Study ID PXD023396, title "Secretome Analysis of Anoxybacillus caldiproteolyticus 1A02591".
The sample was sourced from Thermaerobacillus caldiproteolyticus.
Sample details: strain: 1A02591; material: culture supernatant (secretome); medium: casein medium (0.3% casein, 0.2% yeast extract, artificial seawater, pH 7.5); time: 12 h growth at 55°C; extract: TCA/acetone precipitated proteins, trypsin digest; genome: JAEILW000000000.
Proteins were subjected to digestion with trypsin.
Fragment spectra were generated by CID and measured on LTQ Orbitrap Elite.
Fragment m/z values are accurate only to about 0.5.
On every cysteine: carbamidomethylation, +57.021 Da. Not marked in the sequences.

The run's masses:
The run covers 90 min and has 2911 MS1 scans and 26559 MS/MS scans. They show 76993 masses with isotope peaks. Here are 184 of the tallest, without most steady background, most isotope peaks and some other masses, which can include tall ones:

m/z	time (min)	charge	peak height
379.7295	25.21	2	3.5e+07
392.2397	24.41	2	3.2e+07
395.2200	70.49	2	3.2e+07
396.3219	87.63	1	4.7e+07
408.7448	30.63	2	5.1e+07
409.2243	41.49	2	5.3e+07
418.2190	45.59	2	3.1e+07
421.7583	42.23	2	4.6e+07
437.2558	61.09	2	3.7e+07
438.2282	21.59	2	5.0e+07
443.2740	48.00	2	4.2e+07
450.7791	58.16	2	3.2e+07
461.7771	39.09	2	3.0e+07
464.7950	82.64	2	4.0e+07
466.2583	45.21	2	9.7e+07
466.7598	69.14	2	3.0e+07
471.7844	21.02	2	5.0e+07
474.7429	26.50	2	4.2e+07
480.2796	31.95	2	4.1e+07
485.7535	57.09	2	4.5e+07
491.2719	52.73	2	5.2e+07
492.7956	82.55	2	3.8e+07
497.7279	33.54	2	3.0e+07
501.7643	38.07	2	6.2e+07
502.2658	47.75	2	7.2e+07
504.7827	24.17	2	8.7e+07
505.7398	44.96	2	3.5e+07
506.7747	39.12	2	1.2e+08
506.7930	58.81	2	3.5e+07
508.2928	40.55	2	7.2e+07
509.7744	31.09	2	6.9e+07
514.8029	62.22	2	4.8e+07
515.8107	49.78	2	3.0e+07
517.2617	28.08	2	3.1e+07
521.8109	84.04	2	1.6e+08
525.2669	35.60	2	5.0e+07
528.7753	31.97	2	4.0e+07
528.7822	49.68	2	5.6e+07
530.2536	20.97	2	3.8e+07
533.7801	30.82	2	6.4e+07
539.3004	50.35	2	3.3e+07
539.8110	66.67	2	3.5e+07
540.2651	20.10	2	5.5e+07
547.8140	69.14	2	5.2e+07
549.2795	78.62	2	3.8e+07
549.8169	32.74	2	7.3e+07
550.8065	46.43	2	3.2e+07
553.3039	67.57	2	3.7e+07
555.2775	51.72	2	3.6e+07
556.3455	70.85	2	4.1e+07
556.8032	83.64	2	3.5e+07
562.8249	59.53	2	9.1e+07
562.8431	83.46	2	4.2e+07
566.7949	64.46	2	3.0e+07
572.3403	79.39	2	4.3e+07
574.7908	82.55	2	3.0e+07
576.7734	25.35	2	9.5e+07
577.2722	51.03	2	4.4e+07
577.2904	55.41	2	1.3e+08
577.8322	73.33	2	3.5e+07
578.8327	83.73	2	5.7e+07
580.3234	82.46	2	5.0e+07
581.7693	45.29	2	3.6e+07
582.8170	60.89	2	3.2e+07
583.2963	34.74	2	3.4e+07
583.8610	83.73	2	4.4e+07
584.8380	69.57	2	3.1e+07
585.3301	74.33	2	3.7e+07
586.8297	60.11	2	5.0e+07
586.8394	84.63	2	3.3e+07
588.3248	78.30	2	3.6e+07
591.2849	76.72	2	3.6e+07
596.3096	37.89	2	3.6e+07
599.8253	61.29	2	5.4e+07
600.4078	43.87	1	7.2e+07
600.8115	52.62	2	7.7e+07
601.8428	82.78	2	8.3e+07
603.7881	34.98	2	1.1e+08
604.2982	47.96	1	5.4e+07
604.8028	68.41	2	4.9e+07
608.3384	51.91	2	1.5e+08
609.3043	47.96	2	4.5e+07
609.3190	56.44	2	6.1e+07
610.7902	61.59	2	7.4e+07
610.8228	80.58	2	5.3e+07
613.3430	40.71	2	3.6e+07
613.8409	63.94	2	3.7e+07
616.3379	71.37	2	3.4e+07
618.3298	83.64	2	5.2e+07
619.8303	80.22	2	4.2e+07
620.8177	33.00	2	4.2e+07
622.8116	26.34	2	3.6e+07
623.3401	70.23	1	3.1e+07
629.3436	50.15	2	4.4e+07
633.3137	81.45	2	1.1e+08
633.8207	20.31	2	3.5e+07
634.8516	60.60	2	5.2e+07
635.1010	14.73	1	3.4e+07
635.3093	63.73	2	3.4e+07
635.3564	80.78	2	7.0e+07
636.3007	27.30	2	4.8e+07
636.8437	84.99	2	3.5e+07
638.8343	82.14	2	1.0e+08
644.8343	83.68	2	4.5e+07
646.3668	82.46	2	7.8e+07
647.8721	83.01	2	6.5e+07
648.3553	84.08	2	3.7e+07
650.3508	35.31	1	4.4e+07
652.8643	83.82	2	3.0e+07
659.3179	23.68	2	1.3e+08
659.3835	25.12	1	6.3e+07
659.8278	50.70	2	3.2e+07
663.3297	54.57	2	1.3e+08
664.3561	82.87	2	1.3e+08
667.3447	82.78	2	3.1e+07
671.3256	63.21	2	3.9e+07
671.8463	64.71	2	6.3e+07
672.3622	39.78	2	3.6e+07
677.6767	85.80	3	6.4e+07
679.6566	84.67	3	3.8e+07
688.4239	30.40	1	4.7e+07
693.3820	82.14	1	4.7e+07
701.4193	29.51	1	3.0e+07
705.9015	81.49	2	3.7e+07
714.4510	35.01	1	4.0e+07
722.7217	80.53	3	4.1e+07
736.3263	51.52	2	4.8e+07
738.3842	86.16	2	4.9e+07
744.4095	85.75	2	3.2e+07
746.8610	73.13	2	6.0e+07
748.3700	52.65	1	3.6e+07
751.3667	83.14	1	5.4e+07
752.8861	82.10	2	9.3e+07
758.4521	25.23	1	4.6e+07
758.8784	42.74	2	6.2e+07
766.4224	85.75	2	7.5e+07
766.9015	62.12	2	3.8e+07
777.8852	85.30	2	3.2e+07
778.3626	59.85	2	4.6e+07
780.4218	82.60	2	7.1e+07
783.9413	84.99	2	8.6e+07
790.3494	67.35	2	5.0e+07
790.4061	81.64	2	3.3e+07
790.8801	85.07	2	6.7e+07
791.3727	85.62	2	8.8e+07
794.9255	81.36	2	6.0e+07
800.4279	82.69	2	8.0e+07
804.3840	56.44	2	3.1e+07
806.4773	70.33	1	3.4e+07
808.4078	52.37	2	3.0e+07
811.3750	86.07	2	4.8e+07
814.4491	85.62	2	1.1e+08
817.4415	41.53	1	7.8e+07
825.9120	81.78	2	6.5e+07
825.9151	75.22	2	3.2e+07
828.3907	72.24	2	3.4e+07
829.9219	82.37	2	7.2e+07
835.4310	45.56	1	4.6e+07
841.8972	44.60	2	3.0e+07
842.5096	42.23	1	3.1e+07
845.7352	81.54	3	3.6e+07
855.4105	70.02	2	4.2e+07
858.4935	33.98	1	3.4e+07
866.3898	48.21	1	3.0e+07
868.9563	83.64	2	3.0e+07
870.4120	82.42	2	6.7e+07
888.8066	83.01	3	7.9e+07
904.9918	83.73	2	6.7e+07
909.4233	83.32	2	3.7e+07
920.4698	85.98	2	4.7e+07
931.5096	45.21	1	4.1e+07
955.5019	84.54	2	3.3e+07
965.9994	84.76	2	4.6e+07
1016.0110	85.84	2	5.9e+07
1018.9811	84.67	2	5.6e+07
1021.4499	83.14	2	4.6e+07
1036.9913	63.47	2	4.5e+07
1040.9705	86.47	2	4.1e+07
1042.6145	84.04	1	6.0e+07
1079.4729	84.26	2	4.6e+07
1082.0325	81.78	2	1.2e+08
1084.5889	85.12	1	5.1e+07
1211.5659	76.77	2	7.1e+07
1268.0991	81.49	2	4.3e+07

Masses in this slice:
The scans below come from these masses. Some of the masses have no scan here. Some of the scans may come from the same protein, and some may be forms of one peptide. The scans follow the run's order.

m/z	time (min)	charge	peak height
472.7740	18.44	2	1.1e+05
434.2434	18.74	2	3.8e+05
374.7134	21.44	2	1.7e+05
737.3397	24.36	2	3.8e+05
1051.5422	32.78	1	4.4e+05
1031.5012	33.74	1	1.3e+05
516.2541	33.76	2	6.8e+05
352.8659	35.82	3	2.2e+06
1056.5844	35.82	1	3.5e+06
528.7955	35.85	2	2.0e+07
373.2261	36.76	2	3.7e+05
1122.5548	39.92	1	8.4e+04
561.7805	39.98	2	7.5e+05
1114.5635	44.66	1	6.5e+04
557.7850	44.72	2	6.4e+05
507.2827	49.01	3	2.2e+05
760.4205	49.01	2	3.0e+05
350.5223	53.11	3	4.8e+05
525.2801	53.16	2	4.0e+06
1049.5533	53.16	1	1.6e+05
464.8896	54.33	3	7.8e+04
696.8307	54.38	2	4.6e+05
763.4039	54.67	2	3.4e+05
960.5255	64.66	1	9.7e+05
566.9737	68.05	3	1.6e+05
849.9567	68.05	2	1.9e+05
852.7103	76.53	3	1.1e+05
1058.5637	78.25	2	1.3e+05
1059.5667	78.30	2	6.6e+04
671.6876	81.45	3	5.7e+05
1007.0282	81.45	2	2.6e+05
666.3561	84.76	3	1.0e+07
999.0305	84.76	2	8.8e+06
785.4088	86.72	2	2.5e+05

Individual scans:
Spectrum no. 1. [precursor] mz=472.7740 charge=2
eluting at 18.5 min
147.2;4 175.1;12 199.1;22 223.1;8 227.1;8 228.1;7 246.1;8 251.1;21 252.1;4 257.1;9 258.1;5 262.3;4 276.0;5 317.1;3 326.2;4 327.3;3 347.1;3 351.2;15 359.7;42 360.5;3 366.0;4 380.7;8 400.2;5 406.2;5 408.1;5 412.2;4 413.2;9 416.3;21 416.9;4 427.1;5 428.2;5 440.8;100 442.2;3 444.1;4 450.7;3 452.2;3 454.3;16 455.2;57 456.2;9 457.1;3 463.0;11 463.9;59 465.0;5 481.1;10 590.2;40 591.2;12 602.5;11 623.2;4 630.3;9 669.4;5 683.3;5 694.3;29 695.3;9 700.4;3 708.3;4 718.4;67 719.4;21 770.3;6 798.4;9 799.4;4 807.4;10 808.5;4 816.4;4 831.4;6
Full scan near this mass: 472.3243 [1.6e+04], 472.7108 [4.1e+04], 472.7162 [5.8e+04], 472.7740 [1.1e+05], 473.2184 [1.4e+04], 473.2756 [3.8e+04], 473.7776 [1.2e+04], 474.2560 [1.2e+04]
Candidates:
* LLKDAQEK - 0.70
Protein: DNA polymerase III PolC-type (polC, A0A7W0BXV0, Thermaerobacillus caldiproteolyticus), if the peptide is right
Peaks accounted for:
147.2	y1
199.1	a2
227.1	b2
276.0	y2
359.7	y6 2+
416.3	y7 2+
452.2	b4-H2O
463.9	precursor-H2O 2+
590.2	y5
591.2	y5 isotope
669.4	b6
700.4	y6-H2O
718.4	y6
719.4	y6 isotope
798.4	b7
799.4	b7 isotope
831.4	y7

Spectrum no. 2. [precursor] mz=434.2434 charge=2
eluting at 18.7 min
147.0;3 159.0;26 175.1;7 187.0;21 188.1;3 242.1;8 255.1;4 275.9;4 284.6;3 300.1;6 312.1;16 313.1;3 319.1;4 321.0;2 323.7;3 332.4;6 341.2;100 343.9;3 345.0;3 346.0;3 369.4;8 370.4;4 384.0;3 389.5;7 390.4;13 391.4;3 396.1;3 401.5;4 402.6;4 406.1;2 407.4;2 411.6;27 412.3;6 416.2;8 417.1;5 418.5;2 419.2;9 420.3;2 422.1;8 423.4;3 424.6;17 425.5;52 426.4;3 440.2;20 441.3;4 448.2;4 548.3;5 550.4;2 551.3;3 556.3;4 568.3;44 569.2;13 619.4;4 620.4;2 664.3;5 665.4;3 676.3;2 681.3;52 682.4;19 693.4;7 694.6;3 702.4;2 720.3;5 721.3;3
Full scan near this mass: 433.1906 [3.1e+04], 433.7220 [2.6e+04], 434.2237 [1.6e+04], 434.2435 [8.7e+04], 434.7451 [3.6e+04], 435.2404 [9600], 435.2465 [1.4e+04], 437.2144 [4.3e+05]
Candidates:
* SVLQQHR - 0.99
Protein: DNA polymerase III PolC-type (polC, A0A7W0BXV0, Thermaerobacillus caldiproteolyticus)
Peaks accounted for:
159.0	a2
175.1	y1
187.0	b2
300.1	b3
312.1	y2
341.2	y5 2+
425.5	precursor-H2O 2+
440.2	y3
441.3	y3 isotope
551.3	y4-NH3
556.3	b5
568.3	y4
569.2	y4 isotope
664.3	y5-NH3
676.3	b6-NH3
681.3	y5
682.4	y5 isotope
693.4	b6

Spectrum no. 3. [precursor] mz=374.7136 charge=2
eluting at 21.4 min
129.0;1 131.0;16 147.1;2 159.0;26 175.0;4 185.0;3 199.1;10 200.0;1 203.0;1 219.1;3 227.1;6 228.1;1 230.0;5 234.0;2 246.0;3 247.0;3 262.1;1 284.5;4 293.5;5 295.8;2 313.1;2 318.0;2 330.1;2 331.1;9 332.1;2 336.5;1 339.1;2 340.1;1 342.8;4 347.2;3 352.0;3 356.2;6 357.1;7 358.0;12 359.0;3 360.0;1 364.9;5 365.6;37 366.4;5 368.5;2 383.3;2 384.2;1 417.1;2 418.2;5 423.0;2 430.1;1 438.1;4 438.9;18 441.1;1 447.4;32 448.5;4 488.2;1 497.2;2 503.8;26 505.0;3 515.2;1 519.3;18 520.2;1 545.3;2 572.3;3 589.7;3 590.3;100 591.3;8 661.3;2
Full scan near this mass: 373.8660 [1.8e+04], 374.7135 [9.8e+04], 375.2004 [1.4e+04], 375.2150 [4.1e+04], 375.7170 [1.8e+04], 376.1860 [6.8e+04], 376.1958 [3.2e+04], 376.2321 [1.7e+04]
Candidates: no peptide assigned

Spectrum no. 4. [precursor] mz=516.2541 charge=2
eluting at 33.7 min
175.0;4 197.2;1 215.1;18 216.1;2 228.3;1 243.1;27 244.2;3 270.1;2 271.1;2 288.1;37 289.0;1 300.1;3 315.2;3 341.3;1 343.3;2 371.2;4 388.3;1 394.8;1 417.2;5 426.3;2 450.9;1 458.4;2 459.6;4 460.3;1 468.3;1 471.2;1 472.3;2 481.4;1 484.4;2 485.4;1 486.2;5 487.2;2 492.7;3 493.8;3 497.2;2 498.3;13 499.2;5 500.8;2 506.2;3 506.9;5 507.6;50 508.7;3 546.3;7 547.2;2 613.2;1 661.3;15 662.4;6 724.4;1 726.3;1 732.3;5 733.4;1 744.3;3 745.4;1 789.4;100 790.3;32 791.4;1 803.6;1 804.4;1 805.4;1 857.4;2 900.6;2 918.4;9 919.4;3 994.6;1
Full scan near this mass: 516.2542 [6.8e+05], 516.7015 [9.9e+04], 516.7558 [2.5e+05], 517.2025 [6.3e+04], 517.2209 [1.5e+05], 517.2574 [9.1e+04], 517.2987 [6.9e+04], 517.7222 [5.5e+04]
Candidates:
* IEGADEEIR - 0.99
Protein: DNA polymerase III PolC-type (polC, A0A7W0BXV0, Thermaerobacillus caldiproteolyticus)
Peaks accounted for:
175.0	y1
215.1	a2
243.1	b2
270.1	y2-H2O
288.1	y2
300.1	b3
371.2	b4
417.2	y3
459.6	y8 2+
486.2	b5
487.2	b5 isotope
507.6	precursor-H2O 2+
546.3	y4
547.2	y4 isotope
661.3	y5
662.4	y5 isotope
732.3	y6
733.4	y6 isotope
744.3	b7
745.4	b7 isotope
789.4	y7
790.3	y7 isotope
918.4	y8
919.4	y8 isotope

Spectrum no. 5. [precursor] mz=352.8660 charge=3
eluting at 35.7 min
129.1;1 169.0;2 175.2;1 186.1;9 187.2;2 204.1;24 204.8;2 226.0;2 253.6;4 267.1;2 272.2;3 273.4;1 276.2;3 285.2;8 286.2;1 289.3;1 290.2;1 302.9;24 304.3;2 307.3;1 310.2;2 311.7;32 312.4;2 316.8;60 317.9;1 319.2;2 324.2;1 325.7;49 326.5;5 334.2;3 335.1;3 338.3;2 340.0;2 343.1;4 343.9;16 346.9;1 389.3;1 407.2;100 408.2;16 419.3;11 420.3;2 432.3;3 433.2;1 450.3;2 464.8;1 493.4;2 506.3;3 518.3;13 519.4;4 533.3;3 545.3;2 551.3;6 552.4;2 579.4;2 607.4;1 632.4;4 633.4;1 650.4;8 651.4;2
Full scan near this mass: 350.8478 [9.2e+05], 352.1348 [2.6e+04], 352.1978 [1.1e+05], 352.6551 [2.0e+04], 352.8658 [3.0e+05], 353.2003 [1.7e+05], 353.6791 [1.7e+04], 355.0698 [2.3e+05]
Candidates:
* GAHIATVPYK - 0.99
Protein: Probable transaldolase (tal, A0A7V9Z5J5, Thermaerobacillus caldiproteolyticus)
Peaks accounted for:
204.1	y3 2+
276.2	b6 2+
316.8	b7-H2O 2+
325.7	b7 2+
407.2	y3
408.2	y3 isotope
432.3	b5-H2O
433.2	b5-H2O isotope
506.3	y4
533.3	b6-H2O
551.3	b6
552.4	b6 isotope
632.4	b7-H2O
633.4	b7-H2O isotope
650.4	b7
651.4	b7 isotope

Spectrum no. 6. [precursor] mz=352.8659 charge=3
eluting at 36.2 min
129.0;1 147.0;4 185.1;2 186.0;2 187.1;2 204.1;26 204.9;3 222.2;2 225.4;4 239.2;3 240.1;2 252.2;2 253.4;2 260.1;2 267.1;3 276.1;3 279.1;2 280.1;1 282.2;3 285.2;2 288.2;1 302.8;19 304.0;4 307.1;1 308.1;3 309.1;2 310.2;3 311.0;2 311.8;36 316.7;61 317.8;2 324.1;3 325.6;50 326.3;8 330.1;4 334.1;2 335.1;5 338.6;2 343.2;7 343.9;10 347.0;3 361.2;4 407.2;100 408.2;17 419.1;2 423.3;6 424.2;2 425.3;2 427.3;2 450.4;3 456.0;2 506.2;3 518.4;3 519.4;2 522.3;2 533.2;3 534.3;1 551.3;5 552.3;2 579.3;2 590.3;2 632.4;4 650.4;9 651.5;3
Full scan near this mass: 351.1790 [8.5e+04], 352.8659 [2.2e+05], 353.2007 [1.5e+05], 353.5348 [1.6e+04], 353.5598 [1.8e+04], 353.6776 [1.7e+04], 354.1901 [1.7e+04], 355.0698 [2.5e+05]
The same precursor as scan 5. The peaks in common include scan 5's b6, b7, b7 2+, y3, y3 2+ and y4.
Candidates:
* GAHIATVPYK - 0.98
Protein: Probable transaldolase (tal, A0A7V9Z5J5, Thermaerobacillus caldiproteolyticus)
Peaks accounted for:
204.1	y3 2+
310.2	y2
316.7	b7-H2O 2+
325.6	b7 2+
361.2	b4-H2O
407.2	y3
408.2	y3 isotope
506.2	y4
551.3	b6
552.3	b6 isotope
632.4	b7-H2O
650.4	b7
651.5	b7 isotope

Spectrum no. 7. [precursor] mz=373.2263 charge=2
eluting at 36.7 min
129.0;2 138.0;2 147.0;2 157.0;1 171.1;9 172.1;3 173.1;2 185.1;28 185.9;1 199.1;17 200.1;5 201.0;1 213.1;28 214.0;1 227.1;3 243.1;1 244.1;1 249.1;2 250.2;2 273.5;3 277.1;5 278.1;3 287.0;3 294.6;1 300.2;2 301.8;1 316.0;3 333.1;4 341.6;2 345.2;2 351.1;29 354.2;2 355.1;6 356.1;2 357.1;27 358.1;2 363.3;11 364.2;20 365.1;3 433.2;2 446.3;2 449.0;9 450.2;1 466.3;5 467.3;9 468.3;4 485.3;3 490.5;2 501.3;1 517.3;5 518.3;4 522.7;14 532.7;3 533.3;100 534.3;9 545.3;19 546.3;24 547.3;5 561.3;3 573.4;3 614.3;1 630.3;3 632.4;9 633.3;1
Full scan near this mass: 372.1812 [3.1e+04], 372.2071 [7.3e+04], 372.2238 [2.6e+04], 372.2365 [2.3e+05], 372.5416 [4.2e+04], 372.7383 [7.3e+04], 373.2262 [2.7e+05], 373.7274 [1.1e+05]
Candidates:
* IVSLGEK - 0.70
Protein: DNA polymerase III PolC-type (polC, A0A7W0BXV0, Thermaerobacillus caldiproteolyticus), if the peptide is right
Peaks accounted for:
185.1	a2
213.1	b2
333.1	y3
364.2	precursor-H2O 2+
533.3	y5
534.3	y5 isotope
632.4	y6
633.3	y6 isotope

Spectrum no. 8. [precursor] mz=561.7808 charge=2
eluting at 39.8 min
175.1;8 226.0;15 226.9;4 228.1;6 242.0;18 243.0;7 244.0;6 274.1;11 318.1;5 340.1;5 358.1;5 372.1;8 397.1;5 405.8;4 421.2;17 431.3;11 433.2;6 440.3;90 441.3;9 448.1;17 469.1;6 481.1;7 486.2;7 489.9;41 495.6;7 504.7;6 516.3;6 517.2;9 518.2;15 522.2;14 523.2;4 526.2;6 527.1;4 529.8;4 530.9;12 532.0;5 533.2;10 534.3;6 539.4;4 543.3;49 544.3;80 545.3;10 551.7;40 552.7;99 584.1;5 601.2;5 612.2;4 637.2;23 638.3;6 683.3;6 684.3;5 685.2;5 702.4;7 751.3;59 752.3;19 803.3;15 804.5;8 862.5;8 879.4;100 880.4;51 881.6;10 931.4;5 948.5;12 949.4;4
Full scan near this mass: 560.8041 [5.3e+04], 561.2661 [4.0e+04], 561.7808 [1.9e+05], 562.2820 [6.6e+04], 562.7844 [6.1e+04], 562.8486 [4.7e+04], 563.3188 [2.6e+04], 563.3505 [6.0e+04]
Candidates:
* GSVQNDTFVR - 0.99
Protein: DNA polymerase III PolC-type (polC, A0A7W0BXV0, Thermaerobacillus caldiproteolyticus)
Peaks accounted for:
175.1	y1
226.0	b3-H2O
274.1	y2
372.1	b4
421.2	y3
431.3	y7-H2O 2+
440.3	y7 2+
469.1	b5-NH3
486.2	b5
489.9	y8 2+
522.2	y4
523.2	y4 isotope
533.2	y9 2+
552.7	precursor-H2O 2+
584.1	b6-NH3
601.2	b6
637.2	y5
638.3	y5 isotope
685.2	b7-NH3
751.3	y6
752.3	y6 isotope
879.4	y7
880.4	y7 isotope
931.4	b9-NH3
948.5	b9
949.4	b9 isotope

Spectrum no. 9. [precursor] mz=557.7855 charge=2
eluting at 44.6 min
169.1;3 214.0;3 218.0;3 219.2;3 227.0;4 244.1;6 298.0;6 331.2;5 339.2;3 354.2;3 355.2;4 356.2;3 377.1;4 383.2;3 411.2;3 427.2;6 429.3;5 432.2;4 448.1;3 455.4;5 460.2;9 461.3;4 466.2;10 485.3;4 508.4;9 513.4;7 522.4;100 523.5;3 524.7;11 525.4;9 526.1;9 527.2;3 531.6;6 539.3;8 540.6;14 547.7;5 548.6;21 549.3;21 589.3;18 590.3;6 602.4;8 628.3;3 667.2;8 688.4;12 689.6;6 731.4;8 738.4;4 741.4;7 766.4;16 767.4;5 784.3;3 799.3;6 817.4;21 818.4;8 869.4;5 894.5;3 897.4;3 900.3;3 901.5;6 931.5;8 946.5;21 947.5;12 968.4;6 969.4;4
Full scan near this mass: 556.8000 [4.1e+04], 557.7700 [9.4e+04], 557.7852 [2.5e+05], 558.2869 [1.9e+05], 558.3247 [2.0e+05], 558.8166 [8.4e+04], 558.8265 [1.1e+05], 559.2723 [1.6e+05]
Candidates:
* APEEVEEIAK - 0.99
Protein: DNA polymerase III PolC-type (polC, A0A7W0BXV0, Thermaerobacillus caldiproteolyticus)
Peaks accounted for:
169.1	b2
218.0	y2
298.0	b3
331.2	y3
427.2	b4
460.2	y4
508.4	b5-H2O
522.4	y9 2+
526.1	b5
527.2	b5 isotope
548.6	precursor-H2O 2+
589.3	y5
590.3	y5 isotope
688.4	y6
689.6	y6 isotope
766.4	b7-H2O
767.4	b7-H2O isotope
784.3	b7
817.4	y7
818.4	y7 isotope
869.4	a8
897.4	b8
946.5	y8
947.5	y8 isotope
968.4	b9
969.4	b9 isotope

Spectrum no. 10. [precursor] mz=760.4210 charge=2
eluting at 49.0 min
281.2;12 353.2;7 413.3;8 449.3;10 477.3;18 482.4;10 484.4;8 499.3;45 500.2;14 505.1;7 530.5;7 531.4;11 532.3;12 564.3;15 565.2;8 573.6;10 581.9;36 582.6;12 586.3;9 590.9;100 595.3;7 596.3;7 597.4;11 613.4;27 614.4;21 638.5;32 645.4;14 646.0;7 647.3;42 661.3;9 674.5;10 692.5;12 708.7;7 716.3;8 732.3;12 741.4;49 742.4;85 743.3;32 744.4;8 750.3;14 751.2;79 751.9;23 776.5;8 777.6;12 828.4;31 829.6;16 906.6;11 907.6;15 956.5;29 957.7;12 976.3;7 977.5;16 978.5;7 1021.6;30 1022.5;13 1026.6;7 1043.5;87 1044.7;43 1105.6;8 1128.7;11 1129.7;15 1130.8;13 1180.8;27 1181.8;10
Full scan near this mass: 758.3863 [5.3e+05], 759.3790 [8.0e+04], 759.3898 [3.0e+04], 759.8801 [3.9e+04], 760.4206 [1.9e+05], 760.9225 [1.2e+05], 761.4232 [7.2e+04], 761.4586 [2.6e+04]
Candidates:
* ILIHSQSGANPLNR - 0.99
Protein: DNA polymerase III PolC-type (polC, A0A7W0BXV0, Thermaerobacillus caldiproteolyticus)
Peaks accounted for:
449.3	a4
477.3	b4
499.3	y4
500.2	y4 isotope
564.3	b5
590.9	y11 2+
595.3	y5-H2O
613.4	y5
647.3	y12 2+
692.5	b6
741.4	y7
751.2	precursor-H2O 2+
828.4	y8
829.6	y8 isotope
907.6	b9
956.5	y9
957.7	y9 isotope
1021.6	b10
1022.5	b10 isotope
1026.6	y10-NH3
1043.5	y10
1044.7	y10 isotope

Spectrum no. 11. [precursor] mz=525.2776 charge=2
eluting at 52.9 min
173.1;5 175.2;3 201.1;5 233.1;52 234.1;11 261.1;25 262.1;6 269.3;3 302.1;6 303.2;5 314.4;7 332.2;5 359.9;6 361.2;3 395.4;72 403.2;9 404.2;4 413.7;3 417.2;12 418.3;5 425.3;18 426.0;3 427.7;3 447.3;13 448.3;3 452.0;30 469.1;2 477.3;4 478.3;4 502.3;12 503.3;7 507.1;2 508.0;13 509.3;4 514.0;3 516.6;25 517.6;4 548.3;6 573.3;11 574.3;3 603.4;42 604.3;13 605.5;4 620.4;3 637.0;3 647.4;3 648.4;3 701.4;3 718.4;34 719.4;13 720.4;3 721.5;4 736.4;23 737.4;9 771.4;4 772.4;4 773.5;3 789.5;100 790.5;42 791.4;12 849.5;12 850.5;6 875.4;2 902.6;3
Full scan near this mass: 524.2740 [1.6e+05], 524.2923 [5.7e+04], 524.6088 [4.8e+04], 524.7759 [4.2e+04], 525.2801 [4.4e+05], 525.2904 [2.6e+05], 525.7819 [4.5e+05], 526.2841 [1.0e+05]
Candidates:
* FLADWNKR - 0.95
Protein: Probable transaldolase (tal, A0A7V9Z5J5, Thermaerobacillus caldiproteolyticus)
Peaks accounted for:
175.2	y1
233.1	a2
261.1	b2
314.4	b3-H2O
332.2	b3
395.4	y6 2+
417.2	y3
447.3	b4
448.3	b4 isotope
452.0	y7 2+
516.6	precursor-H2O 2+
603.4	y4
604.3	y4 isotope
701.4	y5-NH3
718.4	y5
719.4	y5 isotope
771.4	y6-H2O
772.4	y6-NH3
789.5	y6
790.5	y6 isotope
875.4	b7
902.6	y7

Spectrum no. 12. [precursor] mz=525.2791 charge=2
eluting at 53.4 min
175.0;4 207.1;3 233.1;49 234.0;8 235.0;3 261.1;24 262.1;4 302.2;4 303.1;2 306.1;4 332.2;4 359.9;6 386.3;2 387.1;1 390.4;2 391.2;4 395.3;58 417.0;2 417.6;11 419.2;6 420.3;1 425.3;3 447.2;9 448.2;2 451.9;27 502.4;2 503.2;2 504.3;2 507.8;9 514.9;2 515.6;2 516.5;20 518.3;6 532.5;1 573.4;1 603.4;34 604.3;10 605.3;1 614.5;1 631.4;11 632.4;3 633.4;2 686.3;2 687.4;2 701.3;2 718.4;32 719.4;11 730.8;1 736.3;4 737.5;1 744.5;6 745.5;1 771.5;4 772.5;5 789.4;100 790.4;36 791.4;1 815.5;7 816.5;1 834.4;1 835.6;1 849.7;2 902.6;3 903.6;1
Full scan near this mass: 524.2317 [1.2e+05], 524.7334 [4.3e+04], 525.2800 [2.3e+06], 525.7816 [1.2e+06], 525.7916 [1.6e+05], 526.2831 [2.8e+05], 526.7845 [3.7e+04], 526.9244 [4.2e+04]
Same precursor as scan 11. The peaks in common include that scan's b4, y1, y4, y5, y6, y6 2+, y7 and y7 2+.
Candidates:
* FLADWNKR - 0.98
Protein: Probable transaldolase (tal, A0A7V9Z5J5, Thermaerobacillus caldiproteolyticus)
Peaks accounted for:
175.0	y1
233.1	a2
261.1	b2
302.2	y4 2+
332.2	b3
359.9	y5 2+
395.3	y6 2+
447.2	b4
448.2	b4 isotope
451.9	y7 2+
516.5	precursor-H2O 2+
603.4	y4
604.3	y4 isotope
633.4	b5
718.4	y5
719.4	y5 isotope
771.5	y6-H2O
772.5	y6-NH3
789.4	y6
790.4	y6 isotope
902.6	y7
903.6	y7 isotope

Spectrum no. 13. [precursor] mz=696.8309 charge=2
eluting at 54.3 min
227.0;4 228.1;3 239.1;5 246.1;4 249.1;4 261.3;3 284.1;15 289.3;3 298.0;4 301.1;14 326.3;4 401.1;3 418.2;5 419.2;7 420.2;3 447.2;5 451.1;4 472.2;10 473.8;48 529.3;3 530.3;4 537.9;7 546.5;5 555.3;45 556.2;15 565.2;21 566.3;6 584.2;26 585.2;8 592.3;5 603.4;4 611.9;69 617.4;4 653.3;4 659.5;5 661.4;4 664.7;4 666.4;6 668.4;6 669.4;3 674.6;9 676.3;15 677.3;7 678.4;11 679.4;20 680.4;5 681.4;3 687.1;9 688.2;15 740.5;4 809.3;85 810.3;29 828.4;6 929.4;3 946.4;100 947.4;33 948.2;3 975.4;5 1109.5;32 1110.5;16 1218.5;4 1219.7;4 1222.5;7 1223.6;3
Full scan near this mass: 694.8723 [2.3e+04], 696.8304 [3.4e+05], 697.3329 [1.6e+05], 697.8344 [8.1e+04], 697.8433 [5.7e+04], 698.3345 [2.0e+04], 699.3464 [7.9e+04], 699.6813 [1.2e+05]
Candidates:
* GILYHDEFNER - 0.99
Protein: DNA polymerase III PolC-type (polC, A0A7W0BXV0, Thermaerobacillus caldiproteolyticus)
Peaks accounted for:
284.1	b3
401.1	y3-NH3
418.2	y3
419.2	a4
447.2	b4
473.8	y7 2+
555.3	y8 2+
565.2	y4
584.2	b5
585.2	b5 isotope
611.9	y9 2+
668.4	y10 2+
676.3	y5-H2O
809.3	y6
828.4	b7
929.4	y7-NH3
946.4	y7
947.4	y7 isotope
975.4	b8
1109.5	y8
1110.5	y8 isotope
1218.5	b10
1219.7	b10 isotope
1222.5	y9
1223.6	y9 isotope

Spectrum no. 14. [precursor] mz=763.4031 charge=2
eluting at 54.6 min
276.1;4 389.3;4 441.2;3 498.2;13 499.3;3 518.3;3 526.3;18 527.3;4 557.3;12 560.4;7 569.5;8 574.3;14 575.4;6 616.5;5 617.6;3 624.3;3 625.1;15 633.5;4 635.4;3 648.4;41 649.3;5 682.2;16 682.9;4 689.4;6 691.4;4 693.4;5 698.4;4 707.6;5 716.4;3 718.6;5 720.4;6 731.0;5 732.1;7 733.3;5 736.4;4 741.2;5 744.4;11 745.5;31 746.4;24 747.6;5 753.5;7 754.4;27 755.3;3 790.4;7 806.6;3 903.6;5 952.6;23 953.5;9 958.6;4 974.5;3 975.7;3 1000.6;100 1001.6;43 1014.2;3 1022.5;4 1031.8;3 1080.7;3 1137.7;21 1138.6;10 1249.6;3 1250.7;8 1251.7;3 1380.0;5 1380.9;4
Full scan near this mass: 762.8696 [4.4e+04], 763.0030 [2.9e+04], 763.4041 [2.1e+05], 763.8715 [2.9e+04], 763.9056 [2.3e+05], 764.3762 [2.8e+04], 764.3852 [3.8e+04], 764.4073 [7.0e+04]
Candidates:
* LFQHPLTDQGIEK - 0.99
Protein: Probable transaldolase (tal, A0A7V9Z5J5, Thermaerobacillus caldiproteolyticus)
Peaks accounted for:
276.1	y2
498.2	a4
526.3	b4
527.3	b4 isotope
557.3	y5-NH3
574.3	y5
575.4	y5 isotope
633.5	y11 2+
689.4	y6
736.4	b6
754.4	precursor-H2O 2+
790.4	y7
903.6	y8
952.6	b8
953.5	b8 isotope
1000.6	y9
1001.6	y9 isotope
1080.7	b9
1137.7	y10
1138.6	y10 isotope
1250.7	b11
1251.7	b11 isotope

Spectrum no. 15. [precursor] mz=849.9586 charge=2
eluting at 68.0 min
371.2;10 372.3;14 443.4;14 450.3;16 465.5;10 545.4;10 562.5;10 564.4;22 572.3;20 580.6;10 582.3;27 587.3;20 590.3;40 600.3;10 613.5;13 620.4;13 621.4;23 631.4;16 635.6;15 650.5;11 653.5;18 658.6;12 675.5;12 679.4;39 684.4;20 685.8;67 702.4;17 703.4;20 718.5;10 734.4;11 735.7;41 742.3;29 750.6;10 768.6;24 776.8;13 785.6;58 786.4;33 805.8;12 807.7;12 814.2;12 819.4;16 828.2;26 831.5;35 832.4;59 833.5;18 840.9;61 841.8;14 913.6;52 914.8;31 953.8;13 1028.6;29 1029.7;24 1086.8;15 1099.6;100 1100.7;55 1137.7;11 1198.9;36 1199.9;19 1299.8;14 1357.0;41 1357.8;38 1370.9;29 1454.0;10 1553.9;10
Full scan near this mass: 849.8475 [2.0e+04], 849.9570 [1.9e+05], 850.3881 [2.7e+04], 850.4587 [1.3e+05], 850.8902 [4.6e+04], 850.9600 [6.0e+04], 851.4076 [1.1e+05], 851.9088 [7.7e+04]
Candidates:
* AGTIGTVADKTAYGFVK - 0.99
Protein: DNA polymerase III PolC-type (polC, A0A7W0BXV0, Thermaerobacillus caldiproteolyticus)
Peaks accounted for:
372.3	a5
450.3	y4
572.3	a7
582.3	b7-H2O
600.3	b7
613.5	y5
650.5	y12 2+
653.5	b8-H2O
684.4	y6
735.7	y14 2+
768.6	b9-H2O or y7-NH3
785.6	y7
840.9	precursor-H2O 2+
913.6	y8
914.8	y8 isotope
1028.6	y9
1029.7	y9 isotope
1086.8	b12
1099.6	y10
1100.7	y10 isotope
1198.9	y11
1199.9	y11 isotope
1299.8	y12
1357.0	y13
1454.0	b15
1553.9	y15-NH3

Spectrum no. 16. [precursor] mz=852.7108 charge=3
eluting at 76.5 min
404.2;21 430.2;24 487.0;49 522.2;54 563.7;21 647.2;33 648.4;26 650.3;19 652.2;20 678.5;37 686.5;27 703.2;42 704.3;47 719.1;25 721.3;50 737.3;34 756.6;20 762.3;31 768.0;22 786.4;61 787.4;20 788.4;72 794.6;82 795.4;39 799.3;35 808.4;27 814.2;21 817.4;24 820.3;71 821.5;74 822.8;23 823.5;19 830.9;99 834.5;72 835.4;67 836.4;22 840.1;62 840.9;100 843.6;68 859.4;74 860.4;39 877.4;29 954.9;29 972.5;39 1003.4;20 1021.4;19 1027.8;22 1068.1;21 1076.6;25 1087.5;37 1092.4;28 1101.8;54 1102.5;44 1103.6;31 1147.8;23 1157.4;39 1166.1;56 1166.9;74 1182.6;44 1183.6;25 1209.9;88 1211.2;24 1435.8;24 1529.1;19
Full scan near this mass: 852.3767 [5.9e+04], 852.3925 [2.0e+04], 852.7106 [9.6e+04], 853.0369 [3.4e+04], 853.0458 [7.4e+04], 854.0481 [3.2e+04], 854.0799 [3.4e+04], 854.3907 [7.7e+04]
Candidates:
* HSEFFNDGSVGSGFDLPDKDCPK at M+1 - 0.99
Protein: DNA polymerase III PolC-type (polC, A0A7W0BXV0, Thermaerobacillus caldiproteolyticus)
Peaks accounted for:
404.2	y3
430.2	y7 2+ or b7-H2O 2+
487.0	y8 2+
647.2	y5
652.2	b13-H2O 2+
762.3	y6 or b6
768.0	y14 2+
840.1	y16 2+
859.4	y7
860.4	y7 isotope
877.4	b7
954.9	b18 2+ or y18 2+
972.5	y8
1003.4	b9-H2O
1021.4	b9
1027.8	y19 2+
1076.6	b20 2+
1087.5	y9
1092.4	a10 or y20-H2O 2+
1101.8	y20 2+
1102.5	b10-H2O
1103.6	b10-H2O isotope
1166.1	y21 2+
1209.9	y22 2+
1435.8	y13

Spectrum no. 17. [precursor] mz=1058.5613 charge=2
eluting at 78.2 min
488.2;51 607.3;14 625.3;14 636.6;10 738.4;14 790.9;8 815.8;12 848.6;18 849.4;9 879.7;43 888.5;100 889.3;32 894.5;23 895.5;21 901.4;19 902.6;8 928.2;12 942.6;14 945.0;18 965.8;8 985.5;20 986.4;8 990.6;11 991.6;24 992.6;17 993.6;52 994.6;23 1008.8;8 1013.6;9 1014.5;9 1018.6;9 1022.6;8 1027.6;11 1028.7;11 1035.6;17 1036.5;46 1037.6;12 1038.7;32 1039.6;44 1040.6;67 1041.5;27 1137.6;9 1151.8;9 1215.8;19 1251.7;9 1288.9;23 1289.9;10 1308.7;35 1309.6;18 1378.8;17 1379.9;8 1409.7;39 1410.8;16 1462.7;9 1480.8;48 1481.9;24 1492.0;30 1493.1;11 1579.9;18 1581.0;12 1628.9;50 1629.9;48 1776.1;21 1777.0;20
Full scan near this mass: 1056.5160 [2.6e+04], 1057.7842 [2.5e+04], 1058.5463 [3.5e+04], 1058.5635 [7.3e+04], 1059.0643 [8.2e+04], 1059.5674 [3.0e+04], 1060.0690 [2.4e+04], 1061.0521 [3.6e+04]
Candidates:
* LNIPVVATGNVHYLHPEDK - 0.99
Protein: DNA polymerase III PolC-type (polC, A0A7W0BXV0, Thermaerobacillus caldiproteolyticus)
Peaks accounted for:
488.2	y4
607.3	y5-H2O
625.3	y5
636.6	b6
738.4	y6
848.6	b9-NH3
849.4	b9-NH3 isotope
879.7	y16-H2O 2+
888.5	y16 2+
901.4	y7
902.6	y7 isotope
928.2	b17 2+
945.0	y17 2+
1038.7	y8
1137.6	y9
1215.8	b12
1251.7	y10
1308.7	y11
1309.6	y11 isotope
1378.8	b13
1379.9	b13 isotope
1409.7	y12
1410.8	y12 isotope
1462.7	y13-H2O
1480.8	y13
1481.9	y13 isotope
1492.0	b14
1493.1	b14 isotope
1579.9	y14
1581.0	y14 isotope
1628.9	b15
1629.9	b15 isotope
1776.1	y16
1777.0	y16 isotope

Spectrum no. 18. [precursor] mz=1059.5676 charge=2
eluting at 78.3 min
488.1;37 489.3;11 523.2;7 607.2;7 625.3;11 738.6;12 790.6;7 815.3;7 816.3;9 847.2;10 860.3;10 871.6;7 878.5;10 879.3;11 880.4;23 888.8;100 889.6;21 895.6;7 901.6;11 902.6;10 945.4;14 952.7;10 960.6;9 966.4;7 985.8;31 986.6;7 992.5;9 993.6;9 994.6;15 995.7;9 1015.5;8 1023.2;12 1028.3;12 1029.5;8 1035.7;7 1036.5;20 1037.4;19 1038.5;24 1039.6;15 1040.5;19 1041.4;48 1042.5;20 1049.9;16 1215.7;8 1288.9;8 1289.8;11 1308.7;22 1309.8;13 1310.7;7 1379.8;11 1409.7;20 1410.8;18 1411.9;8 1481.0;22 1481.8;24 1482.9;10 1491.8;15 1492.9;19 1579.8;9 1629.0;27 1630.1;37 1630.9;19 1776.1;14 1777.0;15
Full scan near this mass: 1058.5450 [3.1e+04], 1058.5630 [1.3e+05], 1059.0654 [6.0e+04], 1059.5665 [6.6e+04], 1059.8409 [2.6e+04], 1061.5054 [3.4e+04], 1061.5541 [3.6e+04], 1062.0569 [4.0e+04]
Candidates:
* LNIPVVATGNVHYLHPEDK at M+2 - 0.99
Protein: DNA polymerase III PolC-type (polC, A0A7W0BXV0, Thermaerobacillus caldiproteolyticus)
Peaks accounted for:
488.1	y4
489.3	y4 isotope
607.2	y5-H2O
625.3	y5
888.8	y16 2+
901.6	y7
985.8	b18 2+
1038.5	y8
1039.6	y8 isotope
1049.9	precursor-H2O 2+
1215.7	b12
1308.7	y11
1309.8	y11 isotope
1409.7	y12
1410.8	y12 isotope
1491.8	b14
1579.8	y14
1629.0	b15

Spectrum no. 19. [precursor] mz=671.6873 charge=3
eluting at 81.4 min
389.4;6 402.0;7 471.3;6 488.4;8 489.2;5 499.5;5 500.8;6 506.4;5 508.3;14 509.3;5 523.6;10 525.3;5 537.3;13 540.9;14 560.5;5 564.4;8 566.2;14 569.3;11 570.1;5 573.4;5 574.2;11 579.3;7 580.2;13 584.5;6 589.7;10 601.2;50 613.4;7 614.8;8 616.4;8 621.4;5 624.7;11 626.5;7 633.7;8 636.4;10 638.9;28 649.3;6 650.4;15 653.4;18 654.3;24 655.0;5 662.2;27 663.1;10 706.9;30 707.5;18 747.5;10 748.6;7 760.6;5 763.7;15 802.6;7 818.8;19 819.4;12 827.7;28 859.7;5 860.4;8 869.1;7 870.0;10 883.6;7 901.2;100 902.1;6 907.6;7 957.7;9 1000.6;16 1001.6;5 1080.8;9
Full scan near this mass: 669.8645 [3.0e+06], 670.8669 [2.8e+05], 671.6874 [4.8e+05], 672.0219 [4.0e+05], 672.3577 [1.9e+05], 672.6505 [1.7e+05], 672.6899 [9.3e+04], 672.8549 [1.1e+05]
Candidates:
* VLM(+15.99)QLFQHPLTDQGIEK - 0.99
Protein: Probable transaldolase (tal, A0A7V9Z5J5, Thermaerobacillus caldiproteolyticus)
Peaks accounted for:
488.4	b4
500.8	y9 2+
569.3	y10 2+
574.2	y5
601.2	b5 or y15 3+
638.9	y16 3+
706.9	y12 2+
763.7	y13 2+
827.7	y14 2+
901.2	y15 2+
957.7	y16 2+
1000.6	y9
1001.6	y9 isotope

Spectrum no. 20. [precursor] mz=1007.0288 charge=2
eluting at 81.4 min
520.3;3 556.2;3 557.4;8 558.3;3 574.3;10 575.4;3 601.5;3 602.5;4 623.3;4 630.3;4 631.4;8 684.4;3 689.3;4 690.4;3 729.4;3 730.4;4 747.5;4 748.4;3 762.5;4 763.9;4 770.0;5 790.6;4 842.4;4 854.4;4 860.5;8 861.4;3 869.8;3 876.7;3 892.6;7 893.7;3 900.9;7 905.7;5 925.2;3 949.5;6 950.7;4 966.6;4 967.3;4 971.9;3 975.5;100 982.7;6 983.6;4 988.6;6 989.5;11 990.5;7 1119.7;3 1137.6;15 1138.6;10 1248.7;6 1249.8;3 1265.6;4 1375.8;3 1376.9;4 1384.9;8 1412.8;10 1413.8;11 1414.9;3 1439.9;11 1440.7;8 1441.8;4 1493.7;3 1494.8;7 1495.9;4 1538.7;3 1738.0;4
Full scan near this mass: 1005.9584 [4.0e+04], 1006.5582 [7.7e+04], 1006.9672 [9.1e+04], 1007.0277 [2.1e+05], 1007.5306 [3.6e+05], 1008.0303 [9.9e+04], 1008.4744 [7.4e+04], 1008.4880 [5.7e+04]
Against scan 14, this peptide measures about 487.25 Da heavier. Shared peaks include scan 14's y5, y6, y7 and y10. Shifted by that mass: scan 14's b8 to 1439.9 (b12 here), b11 to 1738.0 (b15 here).
Candidates:
* VLM(+15.99)QLFQHPLTDQGIEK - 0.99
Protein: Probable transaldolase (tal, A0A7V9Z5J5, Thermaerobacillus caldiproteolyticus)
Peaks accounted for:
574.3	y5
575.4	y5 isotope
601.5	b5
689.3	y6
730.4	b6-H2O
790.6	y7
1119.7	y10-H2O
1137.6	y10
1138.6	y10 isotope
1248.7	y11-NH3
1249.8	y11-NH3 isotope
1265.6	y11
1412.8	y12
1413.8	y12 isotope
1439.9	b12
1440.7	b12 isotope
1738.0	b15

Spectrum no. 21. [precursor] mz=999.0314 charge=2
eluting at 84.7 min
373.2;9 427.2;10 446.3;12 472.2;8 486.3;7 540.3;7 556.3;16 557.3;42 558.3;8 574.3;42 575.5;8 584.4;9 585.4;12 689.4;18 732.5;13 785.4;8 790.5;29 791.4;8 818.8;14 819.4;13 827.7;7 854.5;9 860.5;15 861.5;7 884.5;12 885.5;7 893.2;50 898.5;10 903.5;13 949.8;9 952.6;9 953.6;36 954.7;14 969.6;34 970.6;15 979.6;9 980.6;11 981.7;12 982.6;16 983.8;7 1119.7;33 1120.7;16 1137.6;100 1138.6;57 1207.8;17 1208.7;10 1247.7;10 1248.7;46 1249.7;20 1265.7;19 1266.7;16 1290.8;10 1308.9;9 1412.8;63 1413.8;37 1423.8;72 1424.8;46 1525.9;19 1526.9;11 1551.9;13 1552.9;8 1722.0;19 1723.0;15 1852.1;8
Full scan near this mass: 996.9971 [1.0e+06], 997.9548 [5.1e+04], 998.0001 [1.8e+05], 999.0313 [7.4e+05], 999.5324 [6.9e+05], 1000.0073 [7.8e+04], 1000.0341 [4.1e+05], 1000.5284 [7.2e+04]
Against scan 19, this peptide measures about 15.99 Da lighter. Recurring here: scan 19's y5 and y14 2+. Moved by the same mass, divided by the ion's charge: that scan's b4 to 472.2, y15 2+ to 893.2, y16 2+ to 949.8.
Candidates:
* VLMQLFQHPLTDQGIEK - 0.99
Protein: Probable transaldolase (tal, A0A7V9Z5J5, Thermaerobacillus caldiproteolyticus)
Peaks accounted for:
446.3	y4
472.2	b4
556.3	y5-H2O
557.3	y5-NH3 or a5
574.3	y5
575.5	y5 isotope
585.4	b5
689.4	y6
732.5	b6
790.5	y7
791.4	y7 isotope
827.7	y14 2+
860.5	b7
861.5	b7 isotope
893.2	y15 2+
903.5	y8
949.8	y16 2+
979.6	b8-H2O
980.6	b8-NH3
982.6	y9-H2O
1137.6	y10
1138.6	y10 isotope
1207.8	b10
1208.7	b10 isotope
1247.7	y11-H2O
1248.7	y11-NH3
1249.7	y11-NH3 isotope
1265.7	y11
1266.7	y11 isotope
1290.8	b11-H2O
1308.9	b11
1412.8	y12
1413.8	y12 isotope
1423.8	b12
1424.8	b12 isotope
1525.9	y13
1526.9	y13 isotope
1551.9	b13
1552.9	b13 isotope
1722.0	b15
1723.0	b15 isotope

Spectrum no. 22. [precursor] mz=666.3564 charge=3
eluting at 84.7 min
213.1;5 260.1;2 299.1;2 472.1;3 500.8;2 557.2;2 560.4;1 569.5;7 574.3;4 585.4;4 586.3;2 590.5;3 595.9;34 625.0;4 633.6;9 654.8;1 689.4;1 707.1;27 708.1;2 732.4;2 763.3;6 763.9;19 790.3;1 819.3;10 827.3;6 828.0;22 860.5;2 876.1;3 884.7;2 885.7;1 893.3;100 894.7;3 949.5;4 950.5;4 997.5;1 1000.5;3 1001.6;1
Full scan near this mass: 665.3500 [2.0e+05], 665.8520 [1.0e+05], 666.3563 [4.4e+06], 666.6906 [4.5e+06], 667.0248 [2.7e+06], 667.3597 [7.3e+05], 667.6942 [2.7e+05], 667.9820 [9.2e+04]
Same neutral mass as scan 21, in a different charge state and at about the same time. The peaks in common include that scan's b4, b5, b6, b7, y5, y14 2+, y15 2+ and y16 2+.
Candidates:
* VLMQLFQHPLTDQGIEK - 0.99
Protein: Probable transaldolase (tal, A0A7V9Z5J5, Thermaerobacillus caldiproteolyticus)
Peaks accounted for:
213.1	b2
472.1	b4
500.8	y9 2+
569.5	y10 2+
574.3	y5
585.4	b5
586.3	b5 isotope
633.6	y11 2+ or y16 3+
707.1	y12 2+
732.4	b6
763.3	y13 2+
827.3	y14 2+
860.5	b7
893.3	y15 2+
949.5	y16 2+
997.5	b8
1000.5	y9
1001.6	y9 isotope

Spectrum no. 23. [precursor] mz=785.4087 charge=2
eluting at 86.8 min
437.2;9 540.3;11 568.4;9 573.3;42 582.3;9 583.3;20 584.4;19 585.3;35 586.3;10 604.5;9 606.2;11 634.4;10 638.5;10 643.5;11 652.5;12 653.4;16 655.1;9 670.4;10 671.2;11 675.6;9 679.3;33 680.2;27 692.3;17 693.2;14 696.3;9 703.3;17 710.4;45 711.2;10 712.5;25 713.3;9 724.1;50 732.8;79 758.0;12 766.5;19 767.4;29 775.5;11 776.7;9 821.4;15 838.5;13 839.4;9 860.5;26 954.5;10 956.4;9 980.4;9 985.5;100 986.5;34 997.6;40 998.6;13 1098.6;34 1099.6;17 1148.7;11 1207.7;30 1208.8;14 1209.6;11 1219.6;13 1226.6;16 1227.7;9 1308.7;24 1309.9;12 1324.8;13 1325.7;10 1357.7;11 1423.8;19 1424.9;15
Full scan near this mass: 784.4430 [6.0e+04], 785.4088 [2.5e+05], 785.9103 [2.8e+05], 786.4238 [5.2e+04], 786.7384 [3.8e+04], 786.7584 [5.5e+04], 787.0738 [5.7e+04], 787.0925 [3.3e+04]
Against scan 22, the neutral mass is about 427.24 Da lighter. Shared peaks include that scan's b5, b7 and b8. Moved by the same mass, divided by the ion's charge: that scan's y9 to 573.3 (y5 here), y15 2+ to 679.3 (y11 2+ here).
Candidates:
* VLMQLFQHPLTDQ - 0.99
Protein: Probable transaldolase (tal, A0A7V9Z5J5, Thermaerobacillus caldiproteolyticus)
Peaks accounted for:
573.3	y5
585.3	b5
586.3	b5 isotope
679.3	y11 2+
692.3	y6-H2O
710.4	y6
711.2	y6 isotope
821.4	y7-NH3
838.5	y7
860.5	b7
980.4	b8-NH3
985.5	y8
986.5	y8 isotope
997.6	b8
998.6	b8 isotope
1098.6	y9
1099.6	y9 isotope
1207.7	b10
1208.8	b10 isotope
1226.6	y10
1227.7	y10 isotope
1308.7	b11
1309.9	b11 isotope
1357.7	y11
1423.8	b12
1424.9	b12 isotope

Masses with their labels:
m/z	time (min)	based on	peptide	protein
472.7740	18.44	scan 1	LLKDAQEK (uncertain)	polC, if the peptide is right
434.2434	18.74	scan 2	SVLQQHR	polC
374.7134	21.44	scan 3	unknown	-
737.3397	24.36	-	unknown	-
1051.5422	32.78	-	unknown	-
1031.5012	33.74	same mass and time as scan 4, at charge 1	IEGADEEIR	polC
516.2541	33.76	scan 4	IEGADEEIR	polC
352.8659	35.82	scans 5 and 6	GAHIATVPYK	tal
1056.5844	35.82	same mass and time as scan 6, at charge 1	GAHIATVPYK	tal
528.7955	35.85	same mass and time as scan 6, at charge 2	GAHIATVPYK	tal
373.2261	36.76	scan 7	IVSLGEK (uncertain)	polC, if the peptide is right
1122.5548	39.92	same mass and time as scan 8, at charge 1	GSVQNDTFVR	polC
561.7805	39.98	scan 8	GSVQNDTFVR	polC
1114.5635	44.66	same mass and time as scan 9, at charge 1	APEEVEEIAK	polC
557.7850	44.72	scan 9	APEEVEEIAK	polC
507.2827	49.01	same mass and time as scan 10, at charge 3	ILIHSQSGANPLNR	polC
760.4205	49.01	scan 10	ILIHSQSGANPLNR	polC
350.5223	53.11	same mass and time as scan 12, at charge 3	FLADWNKR	tal
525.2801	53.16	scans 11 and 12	FLADWNKR	tal
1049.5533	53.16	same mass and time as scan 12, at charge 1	FLADWNKR	tal
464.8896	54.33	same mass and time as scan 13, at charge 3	GILYHDEFNER	polC
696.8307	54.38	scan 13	GILYHDEFNER	polC
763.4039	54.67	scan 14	LFQHPLTDQGIEK	tal
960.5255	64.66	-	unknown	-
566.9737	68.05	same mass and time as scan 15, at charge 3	AGTIGTVADKTAYGFVK	polC
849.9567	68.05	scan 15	AGTIGTVADKTAYGFVK	polC
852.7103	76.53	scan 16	HSEFFNDGSVGSGFDLPDKDCPK at M+1	polC
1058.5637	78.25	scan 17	LNIPVVATGNVHYLHPEDK	polC
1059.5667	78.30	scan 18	LNIPVVATGNVHYLHPEDK at M+2	polC
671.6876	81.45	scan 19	VLM(+15.99)QLFQHPLTDQGIEK	tal
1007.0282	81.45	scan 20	VLM(+15.99)QLFQHPLTDQGIEK	tal
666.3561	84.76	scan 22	VLMQLFQHPLTDQGIEK	tal
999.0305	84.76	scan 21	VLMQLFQHPLTDQGIEK	tal
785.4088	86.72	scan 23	VLMQLFQHPLTDQ	tal

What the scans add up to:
- Scans 2, 4, 8, 9, 10, 13, 15, 16, 17 and 18: 9 peptides of DNA polymerase III PolC-type (polC, A0A7W0BXV0, Thermaerobacillus caldiproteolyticus). These scans cover residues 299-308, 589-599, 648-654, 676-685, 727-745, 750-763, 819-827, 917-939 and 995-1011 of its 1437 residues. Scans 1 and 7 may belong here too.
- Scans 5, 6, 11, 12, 14, 19, 20, 21, 22 and 23: 5 peptides of Probable transaldolase (tal, A0A7V9Z5J5, Thermaerobacillus caldiproteolyticus). These scans cover residues 178-212 of its 212 residues.